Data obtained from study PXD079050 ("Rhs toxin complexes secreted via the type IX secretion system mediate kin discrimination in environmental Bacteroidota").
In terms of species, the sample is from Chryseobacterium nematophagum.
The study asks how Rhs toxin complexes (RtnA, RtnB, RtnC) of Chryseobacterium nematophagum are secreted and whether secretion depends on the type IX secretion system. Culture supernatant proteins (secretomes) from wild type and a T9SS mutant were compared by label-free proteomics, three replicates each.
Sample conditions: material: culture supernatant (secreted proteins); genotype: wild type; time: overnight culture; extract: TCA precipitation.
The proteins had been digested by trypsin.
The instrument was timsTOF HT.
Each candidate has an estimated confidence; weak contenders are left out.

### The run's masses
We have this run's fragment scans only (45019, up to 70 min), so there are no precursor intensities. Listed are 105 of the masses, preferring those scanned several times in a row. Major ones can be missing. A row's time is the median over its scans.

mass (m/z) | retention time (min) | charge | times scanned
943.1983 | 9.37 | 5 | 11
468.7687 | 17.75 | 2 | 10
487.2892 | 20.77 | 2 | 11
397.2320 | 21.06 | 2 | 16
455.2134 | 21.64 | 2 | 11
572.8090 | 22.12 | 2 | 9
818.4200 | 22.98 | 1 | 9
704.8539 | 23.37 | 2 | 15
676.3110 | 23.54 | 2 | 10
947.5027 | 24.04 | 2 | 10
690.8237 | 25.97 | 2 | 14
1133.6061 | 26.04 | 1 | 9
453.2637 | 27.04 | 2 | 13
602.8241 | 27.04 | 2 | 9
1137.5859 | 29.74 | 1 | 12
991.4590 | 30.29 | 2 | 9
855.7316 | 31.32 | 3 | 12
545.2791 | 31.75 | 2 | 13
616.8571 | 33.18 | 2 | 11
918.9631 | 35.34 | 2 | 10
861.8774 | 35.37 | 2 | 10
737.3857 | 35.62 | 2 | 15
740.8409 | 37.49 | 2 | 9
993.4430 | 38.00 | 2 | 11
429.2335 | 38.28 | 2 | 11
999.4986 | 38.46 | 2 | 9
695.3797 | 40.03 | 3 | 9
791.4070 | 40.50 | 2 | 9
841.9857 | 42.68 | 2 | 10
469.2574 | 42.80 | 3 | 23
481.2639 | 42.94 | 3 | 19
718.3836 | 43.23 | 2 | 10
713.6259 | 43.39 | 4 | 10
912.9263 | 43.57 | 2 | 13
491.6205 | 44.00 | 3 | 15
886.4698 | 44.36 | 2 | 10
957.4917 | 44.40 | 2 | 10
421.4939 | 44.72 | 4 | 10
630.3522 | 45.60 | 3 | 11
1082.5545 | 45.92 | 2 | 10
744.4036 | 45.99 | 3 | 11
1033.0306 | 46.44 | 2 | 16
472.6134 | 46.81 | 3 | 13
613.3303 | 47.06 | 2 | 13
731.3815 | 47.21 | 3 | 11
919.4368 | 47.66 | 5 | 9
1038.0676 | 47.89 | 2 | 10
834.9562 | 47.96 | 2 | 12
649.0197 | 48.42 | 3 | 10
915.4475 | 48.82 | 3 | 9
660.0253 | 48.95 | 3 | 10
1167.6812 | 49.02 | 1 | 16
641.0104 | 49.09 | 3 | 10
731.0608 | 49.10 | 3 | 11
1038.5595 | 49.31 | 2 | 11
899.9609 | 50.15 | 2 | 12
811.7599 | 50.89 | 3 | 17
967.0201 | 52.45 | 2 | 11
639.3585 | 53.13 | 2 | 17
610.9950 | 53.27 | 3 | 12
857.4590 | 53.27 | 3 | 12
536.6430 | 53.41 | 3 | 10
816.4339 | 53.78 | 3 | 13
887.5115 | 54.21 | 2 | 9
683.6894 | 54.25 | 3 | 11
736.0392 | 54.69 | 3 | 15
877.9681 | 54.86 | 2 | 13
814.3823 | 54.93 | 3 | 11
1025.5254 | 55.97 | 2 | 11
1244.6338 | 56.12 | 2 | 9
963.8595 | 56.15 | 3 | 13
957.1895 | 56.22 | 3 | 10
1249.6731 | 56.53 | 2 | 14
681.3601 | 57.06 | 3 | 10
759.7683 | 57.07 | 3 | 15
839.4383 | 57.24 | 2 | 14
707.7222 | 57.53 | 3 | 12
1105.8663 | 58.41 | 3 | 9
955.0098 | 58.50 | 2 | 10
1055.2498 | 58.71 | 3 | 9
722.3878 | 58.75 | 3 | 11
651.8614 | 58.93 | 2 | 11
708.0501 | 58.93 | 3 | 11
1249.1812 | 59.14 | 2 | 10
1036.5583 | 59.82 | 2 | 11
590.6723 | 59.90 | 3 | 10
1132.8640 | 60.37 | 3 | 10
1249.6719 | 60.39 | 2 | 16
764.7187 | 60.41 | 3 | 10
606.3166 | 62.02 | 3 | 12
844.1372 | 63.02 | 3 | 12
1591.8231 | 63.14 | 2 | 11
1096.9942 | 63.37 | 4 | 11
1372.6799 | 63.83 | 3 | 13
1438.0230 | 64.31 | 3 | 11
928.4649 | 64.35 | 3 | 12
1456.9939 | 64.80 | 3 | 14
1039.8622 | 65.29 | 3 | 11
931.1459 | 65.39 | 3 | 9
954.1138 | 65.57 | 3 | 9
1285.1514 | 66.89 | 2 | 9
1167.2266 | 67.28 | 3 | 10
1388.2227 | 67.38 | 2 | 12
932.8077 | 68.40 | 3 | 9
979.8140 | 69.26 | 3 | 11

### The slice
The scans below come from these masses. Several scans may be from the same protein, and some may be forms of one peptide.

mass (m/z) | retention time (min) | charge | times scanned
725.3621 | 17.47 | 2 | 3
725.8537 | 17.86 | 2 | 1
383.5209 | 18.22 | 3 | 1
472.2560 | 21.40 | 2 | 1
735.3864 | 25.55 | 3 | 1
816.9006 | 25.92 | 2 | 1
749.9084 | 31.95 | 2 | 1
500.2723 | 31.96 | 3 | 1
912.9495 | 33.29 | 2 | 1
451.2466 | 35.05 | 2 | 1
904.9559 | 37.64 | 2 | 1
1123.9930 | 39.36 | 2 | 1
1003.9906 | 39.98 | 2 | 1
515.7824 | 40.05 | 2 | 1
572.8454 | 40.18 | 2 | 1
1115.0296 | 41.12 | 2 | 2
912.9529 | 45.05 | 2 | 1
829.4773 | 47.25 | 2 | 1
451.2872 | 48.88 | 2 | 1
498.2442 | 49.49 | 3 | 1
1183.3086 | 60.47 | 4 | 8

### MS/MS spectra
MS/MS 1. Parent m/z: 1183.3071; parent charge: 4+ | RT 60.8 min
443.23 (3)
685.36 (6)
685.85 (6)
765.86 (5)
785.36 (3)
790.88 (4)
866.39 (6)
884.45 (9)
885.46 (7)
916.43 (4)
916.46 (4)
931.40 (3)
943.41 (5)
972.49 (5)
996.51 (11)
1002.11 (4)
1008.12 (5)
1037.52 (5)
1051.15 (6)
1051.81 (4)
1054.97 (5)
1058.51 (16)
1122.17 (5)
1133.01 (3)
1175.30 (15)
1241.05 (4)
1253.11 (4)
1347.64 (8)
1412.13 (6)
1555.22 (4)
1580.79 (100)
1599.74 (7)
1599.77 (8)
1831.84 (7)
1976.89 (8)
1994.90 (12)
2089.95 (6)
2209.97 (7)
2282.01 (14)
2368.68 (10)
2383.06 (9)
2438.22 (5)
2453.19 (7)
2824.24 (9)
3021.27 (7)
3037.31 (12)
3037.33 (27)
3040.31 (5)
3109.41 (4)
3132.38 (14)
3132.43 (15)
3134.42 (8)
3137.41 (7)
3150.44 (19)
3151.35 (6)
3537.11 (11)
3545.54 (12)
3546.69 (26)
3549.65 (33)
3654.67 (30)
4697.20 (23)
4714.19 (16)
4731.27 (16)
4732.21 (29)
Proposed sequence: unassigned

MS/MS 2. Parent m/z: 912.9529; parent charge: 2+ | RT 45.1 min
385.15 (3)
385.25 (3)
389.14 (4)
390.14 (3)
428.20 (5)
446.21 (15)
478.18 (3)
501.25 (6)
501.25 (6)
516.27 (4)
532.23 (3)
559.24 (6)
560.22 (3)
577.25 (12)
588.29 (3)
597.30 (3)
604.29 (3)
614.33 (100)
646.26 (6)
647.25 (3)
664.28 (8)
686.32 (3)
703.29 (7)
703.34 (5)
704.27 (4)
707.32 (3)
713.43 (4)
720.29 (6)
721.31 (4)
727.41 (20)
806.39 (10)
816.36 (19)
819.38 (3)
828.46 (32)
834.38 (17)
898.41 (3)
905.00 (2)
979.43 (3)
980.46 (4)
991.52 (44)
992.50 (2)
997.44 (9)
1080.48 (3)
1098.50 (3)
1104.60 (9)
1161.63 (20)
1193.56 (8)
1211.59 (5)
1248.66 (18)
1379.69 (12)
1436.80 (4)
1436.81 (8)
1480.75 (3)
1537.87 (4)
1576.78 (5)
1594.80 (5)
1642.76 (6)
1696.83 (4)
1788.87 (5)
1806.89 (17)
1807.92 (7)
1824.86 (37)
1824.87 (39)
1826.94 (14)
Proposed sequence: VMNTMSGIYTLPENVR (secure)
Peak assignments: b4-H2O = 428.20, b4 = 446.21, int MNTM = 478.18, b5-H2O = 559.24, b5-NH3 = 560.22, b5 = 577.25, y5-NH3 = 597.30, y5 = 614.33, b6-H2O = 646.26, b6-NH3 = 647.25, b6 = 664.28, b7-H2O = 703.29, b7-NH3 = 704.27, b7 = 721.31, y6 = 727.41, a8 = 806.39, b8-H2O = 816.36, y7 = 828.46, b8 = 834.38, b9-H2O = 979.43, y8 = 991.52, b9 = 997.44, b10-H2O = 1080.48, b10 = 1098.50, y9 = 1104.60, y10 = 1161.63, b11-H2O = 1193.56, b11 = 1211.59, y11 = 1248.66, y12 = 1379.69, y13 = 1480.75, y14-H2O = 1576.78, y14 = 1594.80

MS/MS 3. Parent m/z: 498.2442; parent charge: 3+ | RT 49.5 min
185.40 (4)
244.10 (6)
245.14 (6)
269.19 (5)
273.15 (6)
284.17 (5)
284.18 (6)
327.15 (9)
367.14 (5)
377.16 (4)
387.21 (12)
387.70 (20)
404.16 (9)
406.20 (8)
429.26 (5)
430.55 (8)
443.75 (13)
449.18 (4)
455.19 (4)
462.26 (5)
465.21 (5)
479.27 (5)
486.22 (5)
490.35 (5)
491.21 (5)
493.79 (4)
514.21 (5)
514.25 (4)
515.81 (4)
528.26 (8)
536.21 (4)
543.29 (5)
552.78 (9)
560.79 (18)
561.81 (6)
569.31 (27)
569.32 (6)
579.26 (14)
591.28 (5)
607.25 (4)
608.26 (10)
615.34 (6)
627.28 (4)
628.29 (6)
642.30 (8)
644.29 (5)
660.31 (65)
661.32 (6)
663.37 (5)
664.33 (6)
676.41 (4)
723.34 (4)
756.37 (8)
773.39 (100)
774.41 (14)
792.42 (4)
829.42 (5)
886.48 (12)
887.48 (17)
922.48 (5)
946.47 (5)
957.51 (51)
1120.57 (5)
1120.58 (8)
Proposed sequence: EGWYAILDNFHK (secure)
Peak assignments: y2 = 284.17, y6²⁺ = 387.21, y7²⁺ = 443.75, y8²⁺ = 479.27, y4-NH3 = 528.26, b4 = 536.21, y9²⁺ = 560.79, a5 = 579.26, b5 = 607.25, y5-H2O = 642.30, y5 = 660.31, y6-NH3 = 756.37, y6 = 773.39, y7 = 886.48, y8 = 957.51, y9 = 1120.58

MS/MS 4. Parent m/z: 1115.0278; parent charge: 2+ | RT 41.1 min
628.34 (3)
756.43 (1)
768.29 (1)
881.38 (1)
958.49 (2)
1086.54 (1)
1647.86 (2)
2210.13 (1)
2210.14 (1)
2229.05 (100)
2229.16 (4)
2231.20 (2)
Proposed sequence: DTYSDWLYVQSDKPVQER (probable)
Peak assignments: y5 = 628.34, y6 = 756.43, b6 = 768.29, b7 = 881.38, y8 = 958.49, y9 = 1086.54, y13 = 1647.86, precursor = 2229.05

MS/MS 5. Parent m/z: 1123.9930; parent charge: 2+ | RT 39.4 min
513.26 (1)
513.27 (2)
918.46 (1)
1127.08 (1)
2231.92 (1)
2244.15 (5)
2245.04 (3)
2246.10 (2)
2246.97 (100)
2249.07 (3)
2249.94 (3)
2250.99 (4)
Proposed sequence: WNFAHESWQC(cam)PASENDLR (uncertain)
Peak assignments: precursor = 2246.97

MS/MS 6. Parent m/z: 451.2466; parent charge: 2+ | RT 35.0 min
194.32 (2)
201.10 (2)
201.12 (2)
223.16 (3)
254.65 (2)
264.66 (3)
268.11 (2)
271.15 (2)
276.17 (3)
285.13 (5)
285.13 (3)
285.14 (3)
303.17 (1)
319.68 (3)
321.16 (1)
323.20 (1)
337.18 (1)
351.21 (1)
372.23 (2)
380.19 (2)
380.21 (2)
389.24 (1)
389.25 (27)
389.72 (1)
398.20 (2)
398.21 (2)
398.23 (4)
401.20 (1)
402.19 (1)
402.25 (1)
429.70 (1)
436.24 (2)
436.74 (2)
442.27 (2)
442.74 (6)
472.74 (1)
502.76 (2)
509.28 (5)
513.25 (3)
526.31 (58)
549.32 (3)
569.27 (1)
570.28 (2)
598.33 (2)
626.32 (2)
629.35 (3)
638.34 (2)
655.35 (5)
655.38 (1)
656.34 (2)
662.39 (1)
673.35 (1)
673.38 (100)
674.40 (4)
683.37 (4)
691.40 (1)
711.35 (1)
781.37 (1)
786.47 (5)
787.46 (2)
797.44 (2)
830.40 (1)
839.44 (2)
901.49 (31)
Proposed sequence: DIFHLTR (secure)
Peak assignments: a2 = 201.12, y2 = 276.17, int FH = 285.13, y3-NH3 = 372.23, y3 = 389.25, precursor-NH3²⁺ = 442.74, y4-NH3 = 509.28, b4 = 513.25, y4 = 526.31, a5 = 598.33, b5 = 626.32, y5-NH3 = 656.34, y5 = 673.38, y6 = 786.47, precursor = 901.49

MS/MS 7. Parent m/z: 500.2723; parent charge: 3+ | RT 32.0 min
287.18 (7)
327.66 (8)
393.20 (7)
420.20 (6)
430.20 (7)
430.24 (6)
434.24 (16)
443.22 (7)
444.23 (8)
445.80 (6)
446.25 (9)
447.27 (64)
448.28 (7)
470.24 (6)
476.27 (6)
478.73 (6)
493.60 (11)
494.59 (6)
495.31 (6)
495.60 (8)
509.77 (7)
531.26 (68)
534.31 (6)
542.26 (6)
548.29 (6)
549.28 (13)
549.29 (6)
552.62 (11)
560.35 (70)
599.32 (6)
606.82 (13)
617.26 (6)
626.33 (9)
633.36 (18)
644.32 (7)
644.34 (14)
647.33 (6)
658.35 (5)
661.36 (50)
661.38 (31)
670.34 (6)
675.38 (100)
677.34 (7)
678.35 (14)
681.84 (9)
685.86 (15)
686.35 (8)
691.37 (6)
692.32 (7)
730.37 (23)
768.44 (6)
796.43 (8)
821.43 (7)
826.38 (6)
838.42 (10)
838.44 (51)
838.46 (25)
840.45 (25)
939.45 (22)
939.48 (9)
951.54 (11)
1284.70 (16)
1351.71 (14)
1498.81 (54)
Proposed sequence: KSAFNIYDLSGKR (secure)
Peak assignments: b3 = 287.18, y4-NH3 = 430.24, b4 = 434.24, y4 = 447.27, b8²⁺ = 470.24, y8²⁺ = 476.27, precursor-NH3³⁺ = 494.59, b5-NH3 = 531.26, b5 = 548.29, y5 = 560.35, y10²⁺ = 606.82, b6-NH3 = 644.34, y6-NH3 = 658.35, b6 = 661.36, y6 = 675.38, y12-NH3²⁺ = 677.34, y12²⁺ = 685.86, y7-NH3 = 821.43, y7 = 838.44, b8 = 939.45, y8 = 951.54, precursor = 1498.81

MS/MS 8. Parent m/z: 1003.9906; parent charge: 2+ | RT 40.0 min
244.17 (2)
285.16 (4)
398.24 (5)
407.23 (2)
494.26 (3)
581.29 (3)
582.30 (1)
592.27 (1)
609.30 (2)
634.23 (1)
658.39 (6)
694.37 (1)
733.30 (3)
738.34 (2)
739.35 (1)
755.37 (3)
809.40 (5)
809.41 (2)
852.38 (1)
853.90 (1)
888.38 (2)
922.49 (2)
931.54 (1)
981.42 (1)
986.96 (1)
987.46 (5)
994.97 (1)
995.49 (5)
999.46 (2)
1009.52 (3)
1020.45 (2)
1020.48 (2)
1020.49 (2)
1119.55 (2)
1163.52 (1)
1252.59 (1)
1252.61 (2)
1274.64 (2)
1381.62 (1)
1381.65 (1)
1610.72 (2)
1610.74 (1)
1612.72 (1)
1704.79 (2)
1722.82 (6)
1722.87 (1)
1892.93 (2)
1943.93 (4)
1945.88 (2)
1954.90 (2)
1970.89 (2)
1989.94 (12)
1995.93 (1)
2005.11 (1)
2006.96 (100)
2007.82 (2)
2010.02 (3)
Proposed sequence: NGIINNENESIDLSSYPK (secure)
Peak assignments: y2 = 244.17, b3 = 285.16, b4 = 398.24, y3 = 407.23, y4 = 494.26, y5 = 581.29, b6-NH3 = 609.30, y6 = 694.37, b7-NH3 = 738.34, y13-H2O²⁺ = 739.35, b7 = 755.37, y7 = 809.40, b8-NH3 = 852.38, y8 = 922.49, b9-NH3 = 981.42, precursor-NH3²⁺ = 995.49, y9 = 1009.52, y11 = 1252.61, y12 = 1381.65, y15-H2O = 1704.79, y15 = 1722.82, y17 = 1892.93, precursor = 2006.96

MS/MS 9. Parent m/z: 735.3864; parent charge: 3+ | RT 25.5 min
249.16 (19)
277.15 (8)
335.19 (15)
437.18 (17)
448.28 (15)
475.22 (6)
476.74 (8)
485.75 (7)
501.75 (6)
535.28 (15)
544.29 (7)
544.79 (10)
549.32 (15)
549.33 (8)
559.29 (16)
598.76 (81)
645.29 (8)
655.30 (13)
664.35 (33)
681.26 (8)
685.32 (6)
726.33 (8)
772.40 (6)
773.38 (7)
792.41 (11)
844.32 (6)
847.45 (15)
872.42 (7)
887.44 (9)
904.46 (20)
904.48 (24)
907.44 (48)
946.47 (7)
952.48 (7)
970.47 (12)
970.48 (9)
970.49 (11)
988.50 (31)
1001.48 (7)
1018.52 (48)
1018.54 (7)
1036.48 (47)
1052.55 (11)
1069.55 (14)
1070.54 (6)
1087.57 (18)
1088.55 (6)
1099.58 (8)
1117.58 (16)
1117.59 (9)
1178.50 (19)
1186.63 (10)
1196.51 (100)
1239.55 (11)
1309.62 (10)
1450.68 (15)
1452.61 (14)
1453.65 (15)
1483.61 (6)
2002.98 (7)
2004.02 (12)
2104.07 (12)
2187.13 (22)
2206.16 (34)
Proposed sequence: VTIDKDNTTVVNGGGEESKIK (probable)
Peak assignments: b9-H2O²⁺ = 485.75, b10-H2O²⁺ = 535.28, b10²⁺ = 544.29, b10²⁺ 13C = 544.79, y11²⁺ = 559.29, y8 = 847.45, b8 = 887.44, y9 = 904.48, b9-H2O = 970.49, b9 = 988.50, y10-NH3 = 1001.48, y10 = 1018.52, b10-H2O = 1069.55, b10-NH3 = 1070.54, b10 = 1087.57, y11-H2O = 1099.58, y11 = 1117.59, b11 = 1186.63, y19 = 2004.02

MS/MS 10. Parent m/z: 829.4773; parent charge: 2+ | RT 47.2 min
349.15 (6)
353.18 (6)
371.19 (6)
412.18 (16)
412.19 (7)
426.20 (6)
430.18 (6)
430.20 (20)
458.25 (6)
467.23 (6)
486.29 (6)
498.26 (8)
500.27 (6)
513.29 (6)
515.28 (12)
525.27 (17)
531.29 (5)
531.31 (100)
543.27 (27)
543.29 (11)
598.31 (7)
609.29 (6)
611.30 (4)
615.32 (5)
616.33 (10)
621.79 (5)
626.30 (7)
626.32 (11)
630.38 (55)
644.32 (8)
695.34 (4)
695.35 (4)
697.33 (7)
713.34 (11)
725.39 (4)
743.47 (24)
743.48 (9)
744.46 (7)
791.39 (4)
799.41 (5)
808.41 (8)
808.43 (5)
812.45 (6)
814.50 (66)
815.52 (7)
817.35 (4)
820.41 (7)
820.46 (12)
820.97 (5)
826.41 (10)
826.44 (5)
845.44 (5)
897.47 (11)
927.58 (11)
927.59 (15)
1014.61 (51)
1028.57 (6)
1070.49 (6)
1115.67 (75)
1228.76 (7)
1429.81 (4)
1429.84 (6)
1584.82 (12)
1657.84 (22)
Proposed sequence: EVSNLTSIAIVPSVTK (secure)
Peak assignments: b4-H2O = 412.19, b4 = 430.20, a5 = 515.28, b5-H2O = 525.27, y5 = 531.31, b5 = 543.27, a6 = 616.33, b6-H2O = 626.32, y6 = 630.38, b6 = 644.32, b7-H2O = 713.34, y7 = 743.47, y8 = 814.50, precursor-H2O²⁺ = 820.46, precursor-NH3²⁺ = 820.97, b8-H2O = 826.44, b9-H2O = 897.47, y9 = 927.58, y10 = 1014.61, b10 = 1028.57, y11 = 1115.67, y12 = 1228.76, y14 = 1429.81

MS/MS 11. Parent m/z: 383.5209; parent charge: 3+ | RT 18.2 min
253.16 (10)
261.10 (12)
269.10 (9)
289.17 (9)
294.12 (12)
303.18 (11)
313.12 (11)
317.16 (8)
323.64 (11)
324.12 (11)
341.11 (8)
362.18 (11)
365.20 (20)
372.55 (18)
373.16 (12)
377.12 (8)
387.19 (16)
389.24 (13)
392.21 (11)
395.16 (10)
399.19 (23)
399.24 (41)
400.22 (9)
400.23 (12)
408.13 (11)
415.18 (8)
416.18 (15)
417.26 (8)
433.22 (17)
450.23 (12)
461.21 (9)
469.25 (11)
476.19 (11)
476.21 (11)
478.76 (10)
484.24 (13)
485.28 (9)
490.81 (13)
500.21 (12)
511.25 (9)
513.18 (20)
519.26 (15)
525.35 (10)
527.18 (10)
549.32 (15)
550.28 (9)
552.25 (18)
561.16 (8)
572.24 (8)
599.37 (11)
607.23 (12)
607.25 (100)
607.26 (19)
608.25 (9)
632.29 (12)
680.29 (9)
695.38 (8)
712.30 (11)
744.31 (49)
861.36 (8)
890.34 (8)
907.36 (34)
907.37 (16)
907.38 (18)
Proposed sequence: IKYHMEDGR (probable)
Peak assignments: y4 = 476.21, y5 = 607.25, y6 = 744.31, y7-NH3 = 890.34, y7 = 907.37

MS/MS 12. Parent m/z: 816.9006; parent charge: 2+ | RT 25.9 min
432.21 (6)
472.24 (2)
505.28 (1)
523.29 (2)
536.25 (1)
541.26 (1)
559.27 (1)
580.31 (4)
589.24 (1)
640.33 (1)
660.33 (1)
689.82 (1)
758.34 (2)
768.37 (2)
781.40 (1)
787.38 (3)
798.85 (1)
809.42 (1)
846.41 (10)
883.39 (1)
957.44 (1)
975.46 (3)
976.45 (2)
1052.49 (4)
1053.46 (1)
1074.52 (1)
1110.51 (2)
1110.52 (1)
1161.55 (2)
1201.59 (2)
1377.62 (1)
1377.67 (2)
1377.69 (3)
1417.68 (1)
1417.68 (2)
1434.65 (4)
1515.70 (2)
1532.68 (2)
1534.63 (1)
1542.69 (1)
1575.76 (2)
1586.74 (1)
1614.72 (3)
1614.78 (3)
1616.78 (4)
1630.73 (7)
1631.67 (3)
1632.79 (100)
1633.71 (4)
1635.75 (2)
Proposed sequence: VVSGESVEPNVGNAM(ox)K (probable)
Peak assignments: b5 = 472.24, y5 = 536.25, b6-H2O = 541.26, b6 = 559.27, b7-H2O = 640.33, b8 = 787.38, y8 = 846.41, y9-H2O = 957.44, y9 = 975.46, y10 = 1074.52, y11 = 1161.55, y14 = 1434.65, y15-H2O = 1515.70, precursor = 1632.79

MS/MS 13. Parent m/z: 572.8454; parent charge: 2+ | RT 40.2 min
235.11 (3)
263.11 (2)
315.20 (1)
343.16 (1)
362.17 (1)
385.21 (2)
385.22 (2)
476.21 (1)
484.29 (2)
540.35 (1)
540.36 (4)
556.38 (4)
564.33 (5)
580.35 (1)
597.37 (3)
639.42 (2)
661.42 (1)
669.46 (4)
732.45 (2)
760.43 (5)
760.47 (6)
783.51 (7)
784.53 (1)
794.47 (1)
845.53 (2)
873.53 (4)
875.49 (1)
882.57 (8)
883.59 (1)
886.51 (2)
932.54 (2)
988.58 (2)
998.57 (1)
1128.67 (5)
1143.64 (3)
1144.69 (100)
Proposed sequence: DFVNILKAPK (secure)
Peak assignments: a2 = 235.11, b2 = 263.11, y3 = 315.20, b3 = 362.17, b4 = 476.21, y5 = 556.38, precursor-NH3²⁺ = 564.33, y6 = 669.46, y7 = 783.51, y8 = 882.57, b9 = 998.57

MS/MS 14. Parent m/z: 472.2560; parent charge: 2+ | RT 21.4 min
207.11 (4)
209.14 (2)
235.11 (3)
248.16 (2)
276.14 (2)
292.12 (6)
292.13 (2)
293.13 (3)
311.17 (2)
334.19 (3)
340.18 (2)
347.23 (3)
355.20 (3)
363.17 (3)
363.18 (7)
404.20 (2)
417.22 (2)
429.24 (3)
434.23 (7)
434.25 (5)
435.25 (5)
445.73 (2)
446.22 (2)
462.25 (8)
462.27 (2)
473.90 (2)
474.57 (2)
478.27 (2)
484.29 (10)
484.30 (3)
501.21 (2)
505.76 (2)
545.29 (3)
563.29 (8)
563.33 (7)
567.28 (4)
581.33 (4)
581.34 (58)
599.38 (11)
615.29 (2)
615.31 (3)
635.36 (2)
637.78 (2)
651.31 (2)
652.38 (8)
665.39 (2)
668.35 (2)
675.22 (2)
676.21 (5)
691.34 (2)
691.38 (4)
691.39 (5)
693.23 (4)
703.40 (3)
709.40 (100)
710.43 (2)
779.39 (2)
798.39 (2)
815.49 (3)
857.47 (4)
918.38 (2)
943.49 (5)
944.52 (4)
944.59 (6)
Proposed sequence: SFGAPHVTK (secure)
Peak assignments: a2 = 207.11, b2 = 235.11, y2 = 248.16, b3 = 292.13, int PHV = 334.19, y3 = 347.23, y7²⁺ = 355.20, int GAPH = 363.18, y4 = 484.29, y5-H2O = 563.33, y5 = 581.34, y6-NH3 = 635.36, y6 = 652.38, y7-H2O = 691.39, y7 = 709.40, b8-H2O = 779.39

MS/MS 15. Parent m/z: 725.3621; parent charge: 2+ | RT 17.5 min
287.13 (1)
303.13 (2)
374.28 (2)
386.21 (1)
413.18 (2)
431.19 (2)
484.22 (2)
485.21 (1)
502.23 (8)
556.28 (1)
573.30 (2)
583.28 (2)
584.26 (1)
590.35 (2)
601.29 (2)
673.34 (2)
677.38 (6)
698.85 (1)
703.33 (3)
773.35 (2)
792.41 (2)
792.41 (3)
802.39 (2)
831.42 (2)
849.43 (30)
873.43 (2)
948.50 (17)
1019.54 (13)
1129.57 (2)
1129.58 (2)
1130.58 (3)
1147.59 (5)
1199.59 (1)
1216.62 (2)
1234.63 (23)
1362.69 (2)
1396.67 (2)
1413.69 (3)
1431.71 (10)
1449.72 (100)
Proposed sequence: SQSQAVGDSTDKVK (secure)
Peak assignments: int SQA = 287.13, b3 = 303.13, y3 = 374.28, int SQAV = 386.21, b4-H2O = 413.18, b4 = 431.19, b5-H2O = 484.22, b5 = 502.23, a6 = 573.30, b6-H2O = 583.28, b6-NH3 = 584.26, y5 = 590.35, b6 = 601.29, y13-NH3²⁺ = 673.34, y6 = 677.38, y7 = 792.41, y8-H2O = 831.42, y8 = 849.43, y9 = 948.50, y10 = 1019.54, y11-H2O = 1129.58, y11-NH3 = 1130.58, y11 = 1147.59, y12-H2O = 1216.62, y12 = 1234.63, y13 = 1362.69, precursor = 1449.72

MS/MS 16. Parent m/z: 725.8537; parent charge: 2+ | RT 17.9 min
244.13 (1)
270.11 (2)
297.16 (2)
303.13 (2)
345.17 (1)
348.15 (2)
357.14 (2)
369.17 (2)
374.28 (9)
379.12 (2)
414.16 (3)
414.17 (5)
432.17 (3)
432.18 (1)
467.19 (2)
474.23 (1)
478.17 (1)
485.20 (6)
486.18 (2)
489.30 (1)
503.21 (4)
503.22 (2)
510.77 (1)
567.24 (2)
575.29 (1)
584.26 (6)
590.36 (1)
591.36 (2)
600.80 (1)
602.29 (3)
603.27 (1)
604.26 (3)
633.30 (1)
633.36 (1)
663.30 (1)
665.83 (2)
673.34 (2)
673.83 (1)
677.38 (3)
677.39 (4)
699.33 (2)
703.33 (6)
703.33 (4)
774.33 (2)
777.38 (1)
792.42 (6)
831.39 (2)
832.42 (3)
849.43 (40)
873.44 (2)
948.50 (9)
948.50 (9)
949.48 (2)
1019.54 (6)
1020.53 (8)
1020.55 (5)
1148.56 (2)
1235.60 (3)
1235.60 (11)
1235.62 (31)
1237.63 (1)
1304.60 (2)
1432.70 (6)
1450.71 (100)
Against scan 15, the neutral mass is about 0.98 Da heavier. Shared peaks include scan 15's b3, y3, y5, y6, y7, y8, y9 and y10. Moved by the same mass: that scan's b4 to 432.18, b5 to 503.21, y11 to 1148.56, y12 to 1235.62.
Proposed sequence: SQSQ(deam)AVGDSTDKVK (secure)
Peak assignments: int DK = 244.13, b3 = 303.13, y3 = 374.28, b4-H2O = 414.16, b4 = 432.18, b5-H2O = 485.20, b5-NH3 = 486.18, y4 = 489.30, b5 = 503.21, b6-H2O = 584.26, y5 = 590.36, b12²⁺ = 603.27, y13-H2O²⁺ = 673.34, y13-NH3²⁺ = 673.83, y6 = 677.38, b8 = 774.33, y7 = 792.42, y8-NH3 = 832.42, y8 = 849.43, y9 = 948.50, y10 = 1019.54, y10 13C = 1020.53, y11 = 1148.56, y12 = 1235.62, b13 = 1304.60, precursor = 1450.71

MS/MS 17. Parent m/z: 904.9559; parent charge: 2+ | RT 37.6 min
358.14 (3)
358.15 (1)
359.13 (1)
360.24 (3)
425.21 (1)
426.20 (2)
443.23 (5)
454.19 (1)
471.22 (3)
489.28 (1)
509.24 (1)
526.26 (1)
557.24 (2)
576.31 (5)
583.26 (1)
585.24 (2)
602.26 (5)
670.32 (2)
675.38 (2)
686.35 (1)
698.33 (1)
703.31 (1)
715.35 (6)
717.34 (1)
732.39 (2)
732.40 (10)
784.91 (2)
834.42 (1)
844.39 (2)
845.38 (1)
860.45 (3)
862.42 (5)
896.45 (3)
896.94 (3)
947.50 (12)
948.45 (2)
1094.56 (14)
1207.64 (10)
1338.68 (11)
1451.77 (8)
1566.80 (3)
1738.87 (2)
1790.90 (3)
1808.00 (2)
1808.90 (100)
Proposed sequence: AGNDIMLFSQGVSEGKR (secure)
Peak assignments: b4 = 358.14, y3 = 360.24, a5 = 443.23, b5-NH3 = 454.19, b5 = 471.22, y4 = 489.28, y5 = 576.31, b6-NH3 = 585.24, b6 = 602.26, y6 = 675.38, b7-NH3 = 698.33, b7 = 715.35, y7 = 732.40, a8 = 834.42, b8-H2O = 844.39, b8-NH3 = 845.38, y8 = 860.45, b8 = 862.42, precursor-NH3²⁺ = 896.45, y9 = 947.50, y10 = 1094.56, y11 = 1207.64, y12 = 1338.68, y13 = 1451.77, y14 = 1566.80, precursor = 1808.90

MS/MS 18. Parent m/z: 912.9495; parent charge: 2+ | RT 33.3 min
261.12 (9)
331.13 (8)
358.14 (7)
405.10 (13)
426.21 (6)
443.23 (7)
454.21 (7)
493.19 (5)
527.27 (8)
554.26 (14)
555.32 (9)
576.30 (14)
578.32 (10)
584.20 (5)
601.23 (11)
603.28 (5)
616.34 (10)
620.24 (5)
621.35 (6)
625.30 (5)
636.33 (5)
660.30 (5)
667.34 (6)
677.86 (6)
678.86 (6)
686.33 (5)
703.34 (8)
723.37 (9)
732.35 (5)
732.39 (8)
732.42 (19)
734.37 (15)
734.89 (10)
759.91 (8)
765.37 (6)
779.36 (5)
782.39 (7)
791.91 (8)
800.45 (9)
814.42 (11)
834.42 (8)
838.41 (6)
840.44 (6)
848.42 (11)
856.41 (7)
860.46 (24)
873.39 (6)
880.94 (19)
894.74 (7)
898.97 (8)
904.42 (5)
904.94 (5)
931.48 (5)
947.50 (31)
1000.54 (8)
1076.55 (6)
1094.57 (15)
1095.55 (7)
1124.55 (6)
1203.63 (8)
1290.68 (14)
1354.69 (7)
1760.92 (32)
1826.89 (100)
Compared with scan 17, the neutral mass is about 15.99 Da heavier. Recurring here: that scan's b4, y5, y7, y8, y9 and y10. Moved by the same mass: scan 17's y12 to 1354.69.
Proposed sequence: AGNDIM(ox)LFSQGVSEGKR (secure)
Peak assignments: b4 = 358.14, y5 = 576.30, b6-NH3 = 601.23, b7-CH4SO = 667.34, y7 = 732.39, y13²⁺ = 734.37, y14²⁺ = 791.91, y8 = 860.46, y9 = 947.50, y10-H2O = 1076.55, y10 = 1094.57, y12-CH4SO = 1290.68, y12 = 1354.69

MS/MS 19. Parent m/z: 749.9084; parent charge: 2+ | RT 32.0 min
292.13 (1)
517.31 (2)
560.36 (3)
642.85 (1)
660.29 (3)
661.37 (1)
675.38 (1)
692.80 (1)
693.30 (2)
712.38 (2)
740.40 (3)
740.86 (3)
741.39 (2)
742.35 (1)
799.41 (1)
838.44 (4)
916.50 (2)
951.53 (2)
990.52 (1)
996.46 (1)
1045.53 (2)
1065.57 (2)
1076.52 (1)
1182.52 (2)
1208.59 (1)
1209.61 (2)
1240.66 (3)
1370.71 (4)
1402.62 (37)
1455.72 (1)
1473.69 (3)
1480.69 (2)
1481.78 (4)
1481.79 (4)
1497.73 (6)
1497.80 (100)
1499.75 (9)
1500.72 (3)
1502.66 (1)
The same neutral mass as scan 7, at another charge and at about the same time. Recurring here: scan 7's b6, y5, y6, y7 and y8.
Proposed sequence: KSAFNIYDLSGKR (probable)
Peak assignments: y5 = 560.36, b6 = 661.37, y6 = 675.38, precursor-NH3²⁺ = 741.39, y7 = 838.44, y8 = 951.53, y9 = 1065.57, y12 = 1370.71

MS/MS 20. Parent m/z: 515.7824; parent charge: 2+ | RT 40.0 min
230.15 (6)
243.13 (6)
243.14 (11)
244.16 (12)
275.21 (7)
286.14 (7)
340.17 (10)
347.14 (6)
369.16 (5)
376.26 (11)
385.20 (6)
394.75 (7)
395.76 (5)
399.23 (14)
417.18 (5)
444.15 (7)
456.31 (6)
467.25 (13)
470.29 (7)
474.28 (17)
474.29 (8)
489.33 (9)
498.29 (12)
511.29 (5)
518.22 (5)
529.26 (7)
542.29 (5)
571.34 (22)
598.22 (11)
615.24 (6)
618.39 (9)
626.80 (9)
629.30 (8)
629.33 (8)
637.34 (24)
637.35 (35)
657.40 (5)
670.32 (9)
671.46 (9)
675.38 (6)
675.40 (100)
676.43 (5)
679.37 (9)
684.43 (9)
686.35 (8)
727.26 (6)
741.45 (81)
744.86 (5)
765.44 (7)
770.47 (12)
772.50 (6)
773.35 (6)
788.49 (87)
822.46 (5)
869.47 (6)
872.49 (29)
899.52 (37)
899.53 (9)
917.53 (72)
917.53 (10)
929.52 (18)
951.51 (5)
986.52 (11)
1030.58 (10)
Proposed sequence: TGMGIDLVPK (secure)
Peak assignments: y2 = 244.16, int GID = 286.14, b4 = 347.14, int GIDL = 399.23, int MGID = 417.18, y4 = 456.31, y5 = 571.34, b7-H2O = 670.32, y6 = 684.43, y7 = 741.45, y8 = 872.49, y9 = 929.52

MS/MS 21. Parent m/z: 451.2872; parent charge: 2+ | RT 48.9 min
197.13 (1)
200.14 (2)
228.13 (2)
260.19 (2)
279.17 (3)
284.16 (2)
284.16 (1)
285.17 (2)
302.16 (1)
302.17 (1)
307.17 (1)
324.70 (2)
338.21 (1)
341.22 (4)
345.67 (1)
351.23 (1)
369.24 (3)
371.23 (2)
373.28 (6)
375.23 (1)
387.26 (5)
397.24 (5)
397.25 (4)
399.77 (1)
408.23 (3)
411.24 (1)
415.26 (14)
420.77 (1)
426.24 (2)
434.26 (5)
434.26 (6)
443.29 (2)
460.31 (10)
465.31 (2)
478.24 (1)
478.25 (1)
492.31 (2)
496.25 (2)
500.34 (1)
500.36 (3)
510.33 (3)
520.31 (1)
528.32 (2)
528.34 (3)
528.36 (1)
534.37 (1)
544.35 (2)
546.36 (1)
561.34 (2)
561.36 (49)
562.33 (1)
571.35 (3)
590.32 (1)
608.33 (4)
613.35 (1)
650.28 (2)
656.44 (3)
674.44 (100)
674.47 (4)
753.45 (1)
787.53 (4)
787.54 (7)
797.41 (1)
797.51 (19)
Proposed sequence: NIITSLLK (secure)
Peak assignments: a2 = 200.14, b2 = 228.13, y2 = 260.19, int ITS-H2O = 284.16, int ITS = 302.17, b3 = 341.22, y3 = 373.28, int IITS = 415.26, y4-NH3 = 443.29, y4 = 460.31, y5 = 561.36, y6-H2O = 656.44, y6 = 674.44, y7 = 787.53

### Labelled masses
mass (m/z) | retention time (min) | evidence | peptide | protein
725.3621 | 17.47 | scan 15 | SQSQAVGDSTDKVK | groL
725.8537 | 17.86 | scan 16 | SQSQ(deam)AVGDSTDKVK | groL
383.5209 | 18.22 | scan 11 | IKYHMEDGR | Activator of HSP90 ATPase (A0A3M7LAP4)
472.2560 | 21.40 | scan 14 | SFGAPHVTK | groL
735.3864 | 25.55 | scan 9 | VTIDKDNTTVVNGGGEESKIK | groL
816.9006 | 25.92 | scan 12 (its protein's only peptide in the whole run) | VVSGESVEPNVGNAM(ox)K | rplB (rests on one peptide)
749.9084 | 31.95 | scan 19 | KSAFNIYDLSGKR | T9SS C-terminal target domain-containing protein (A0A3M7LHX8)
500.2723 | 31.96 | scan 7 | KSAFNIYDLSGKR | T9SS C-terminal target domain-containing protein (A0A3M7LHX8)
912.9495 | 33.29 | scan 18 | AGNDIM(ox)LFSQGVSEGKR | beta-N-acetylhexosaminidase (A0A3M7LEE3)
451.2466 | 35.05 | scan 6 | DIFHLTR | Transketolase (A0A3M7LA41)
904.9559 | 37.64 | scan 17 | AGNDIMLFSQGVSEGKR | beta-N-acetylhexosaminidase (A0A3M7LEE3)
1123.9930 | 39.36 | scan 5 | WNFAHESWQC(cam)PASENDLR (uncertain) | Activator of HSP90 ATPase (A0A3M7LAP4), if the peptide is right
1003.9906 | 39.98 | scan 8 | NGIINNENESIDLSSYPK | T9SS C-terminal target domain-containing protein (A0A3M7LHX8)
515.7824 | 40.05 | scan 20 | TGMGIDLVPK | beta-N-acetylhexosaminidase (A0A3M7LEE3)
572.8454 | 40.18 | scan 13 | DFVNILKAPK | T9SS C-terminal target domain-containing protein (A0A3M7LHX8)
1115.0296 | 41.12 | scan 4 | DTYSDWLYVQSDKPVQER | Uncharacterized protein (A0A3M7LAC5)
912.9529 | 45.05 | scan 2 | VMNTMSGIYTLPENVR | Uncharacterized protein (A0A3M7LAC5)
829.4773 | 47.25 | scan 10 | EVSNLTSIAIVPSVTK | T9SS C-terminal target domain-containing protein (A0A3M7LHX8)
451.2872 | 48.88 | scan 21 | NIITSLLK | beta-N-acetylhexosaminidase (A0A3M7LEE3)
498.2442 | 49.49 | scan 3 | EGWYAILDNFHK | Activator of HSP90 ATPase (A0A3M7LAP4)
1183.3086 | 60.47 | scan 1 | no label | -

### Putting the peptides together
- Scans 2 and 4: 2 peptides of Uncharacterized protein (D1632_15285, A0A3M7LAC5). These scans cover residues 54-71 and 127-142 of its 205 residues.
- Scans 3 and 11: 2 peptides of Activator of HSP90 ATPase (D1632_12810, A0A3M7LAP4). These scans cover residues 80-88 and 121-132 of its 137 residues. Scan 5 may belong here too.
- Scans 7, 8, 10, 13 and 19: 4 peptides of T9SS C-terminal target domain-containing protein (D1632_02840, A0A3M7LHX8). These scans cover residues 629-667 and 670-687 of its 708 residues.
- Scans 9, 14, 15 and 16: 3 peptides of Chaperonin GroEL (groL, A0A3M7L5K1). These scans cover residues 42-50, 132-145 and 323-343 of its 541 residues.
- Scans 17, 18, 20 and 21: 3 peptides of beta-N-acetylhexosaminidase (D1632_04390, A0A3M7LEE3). These scans cover residues 281-288, 323-339 and 552-561 of its 578 residues.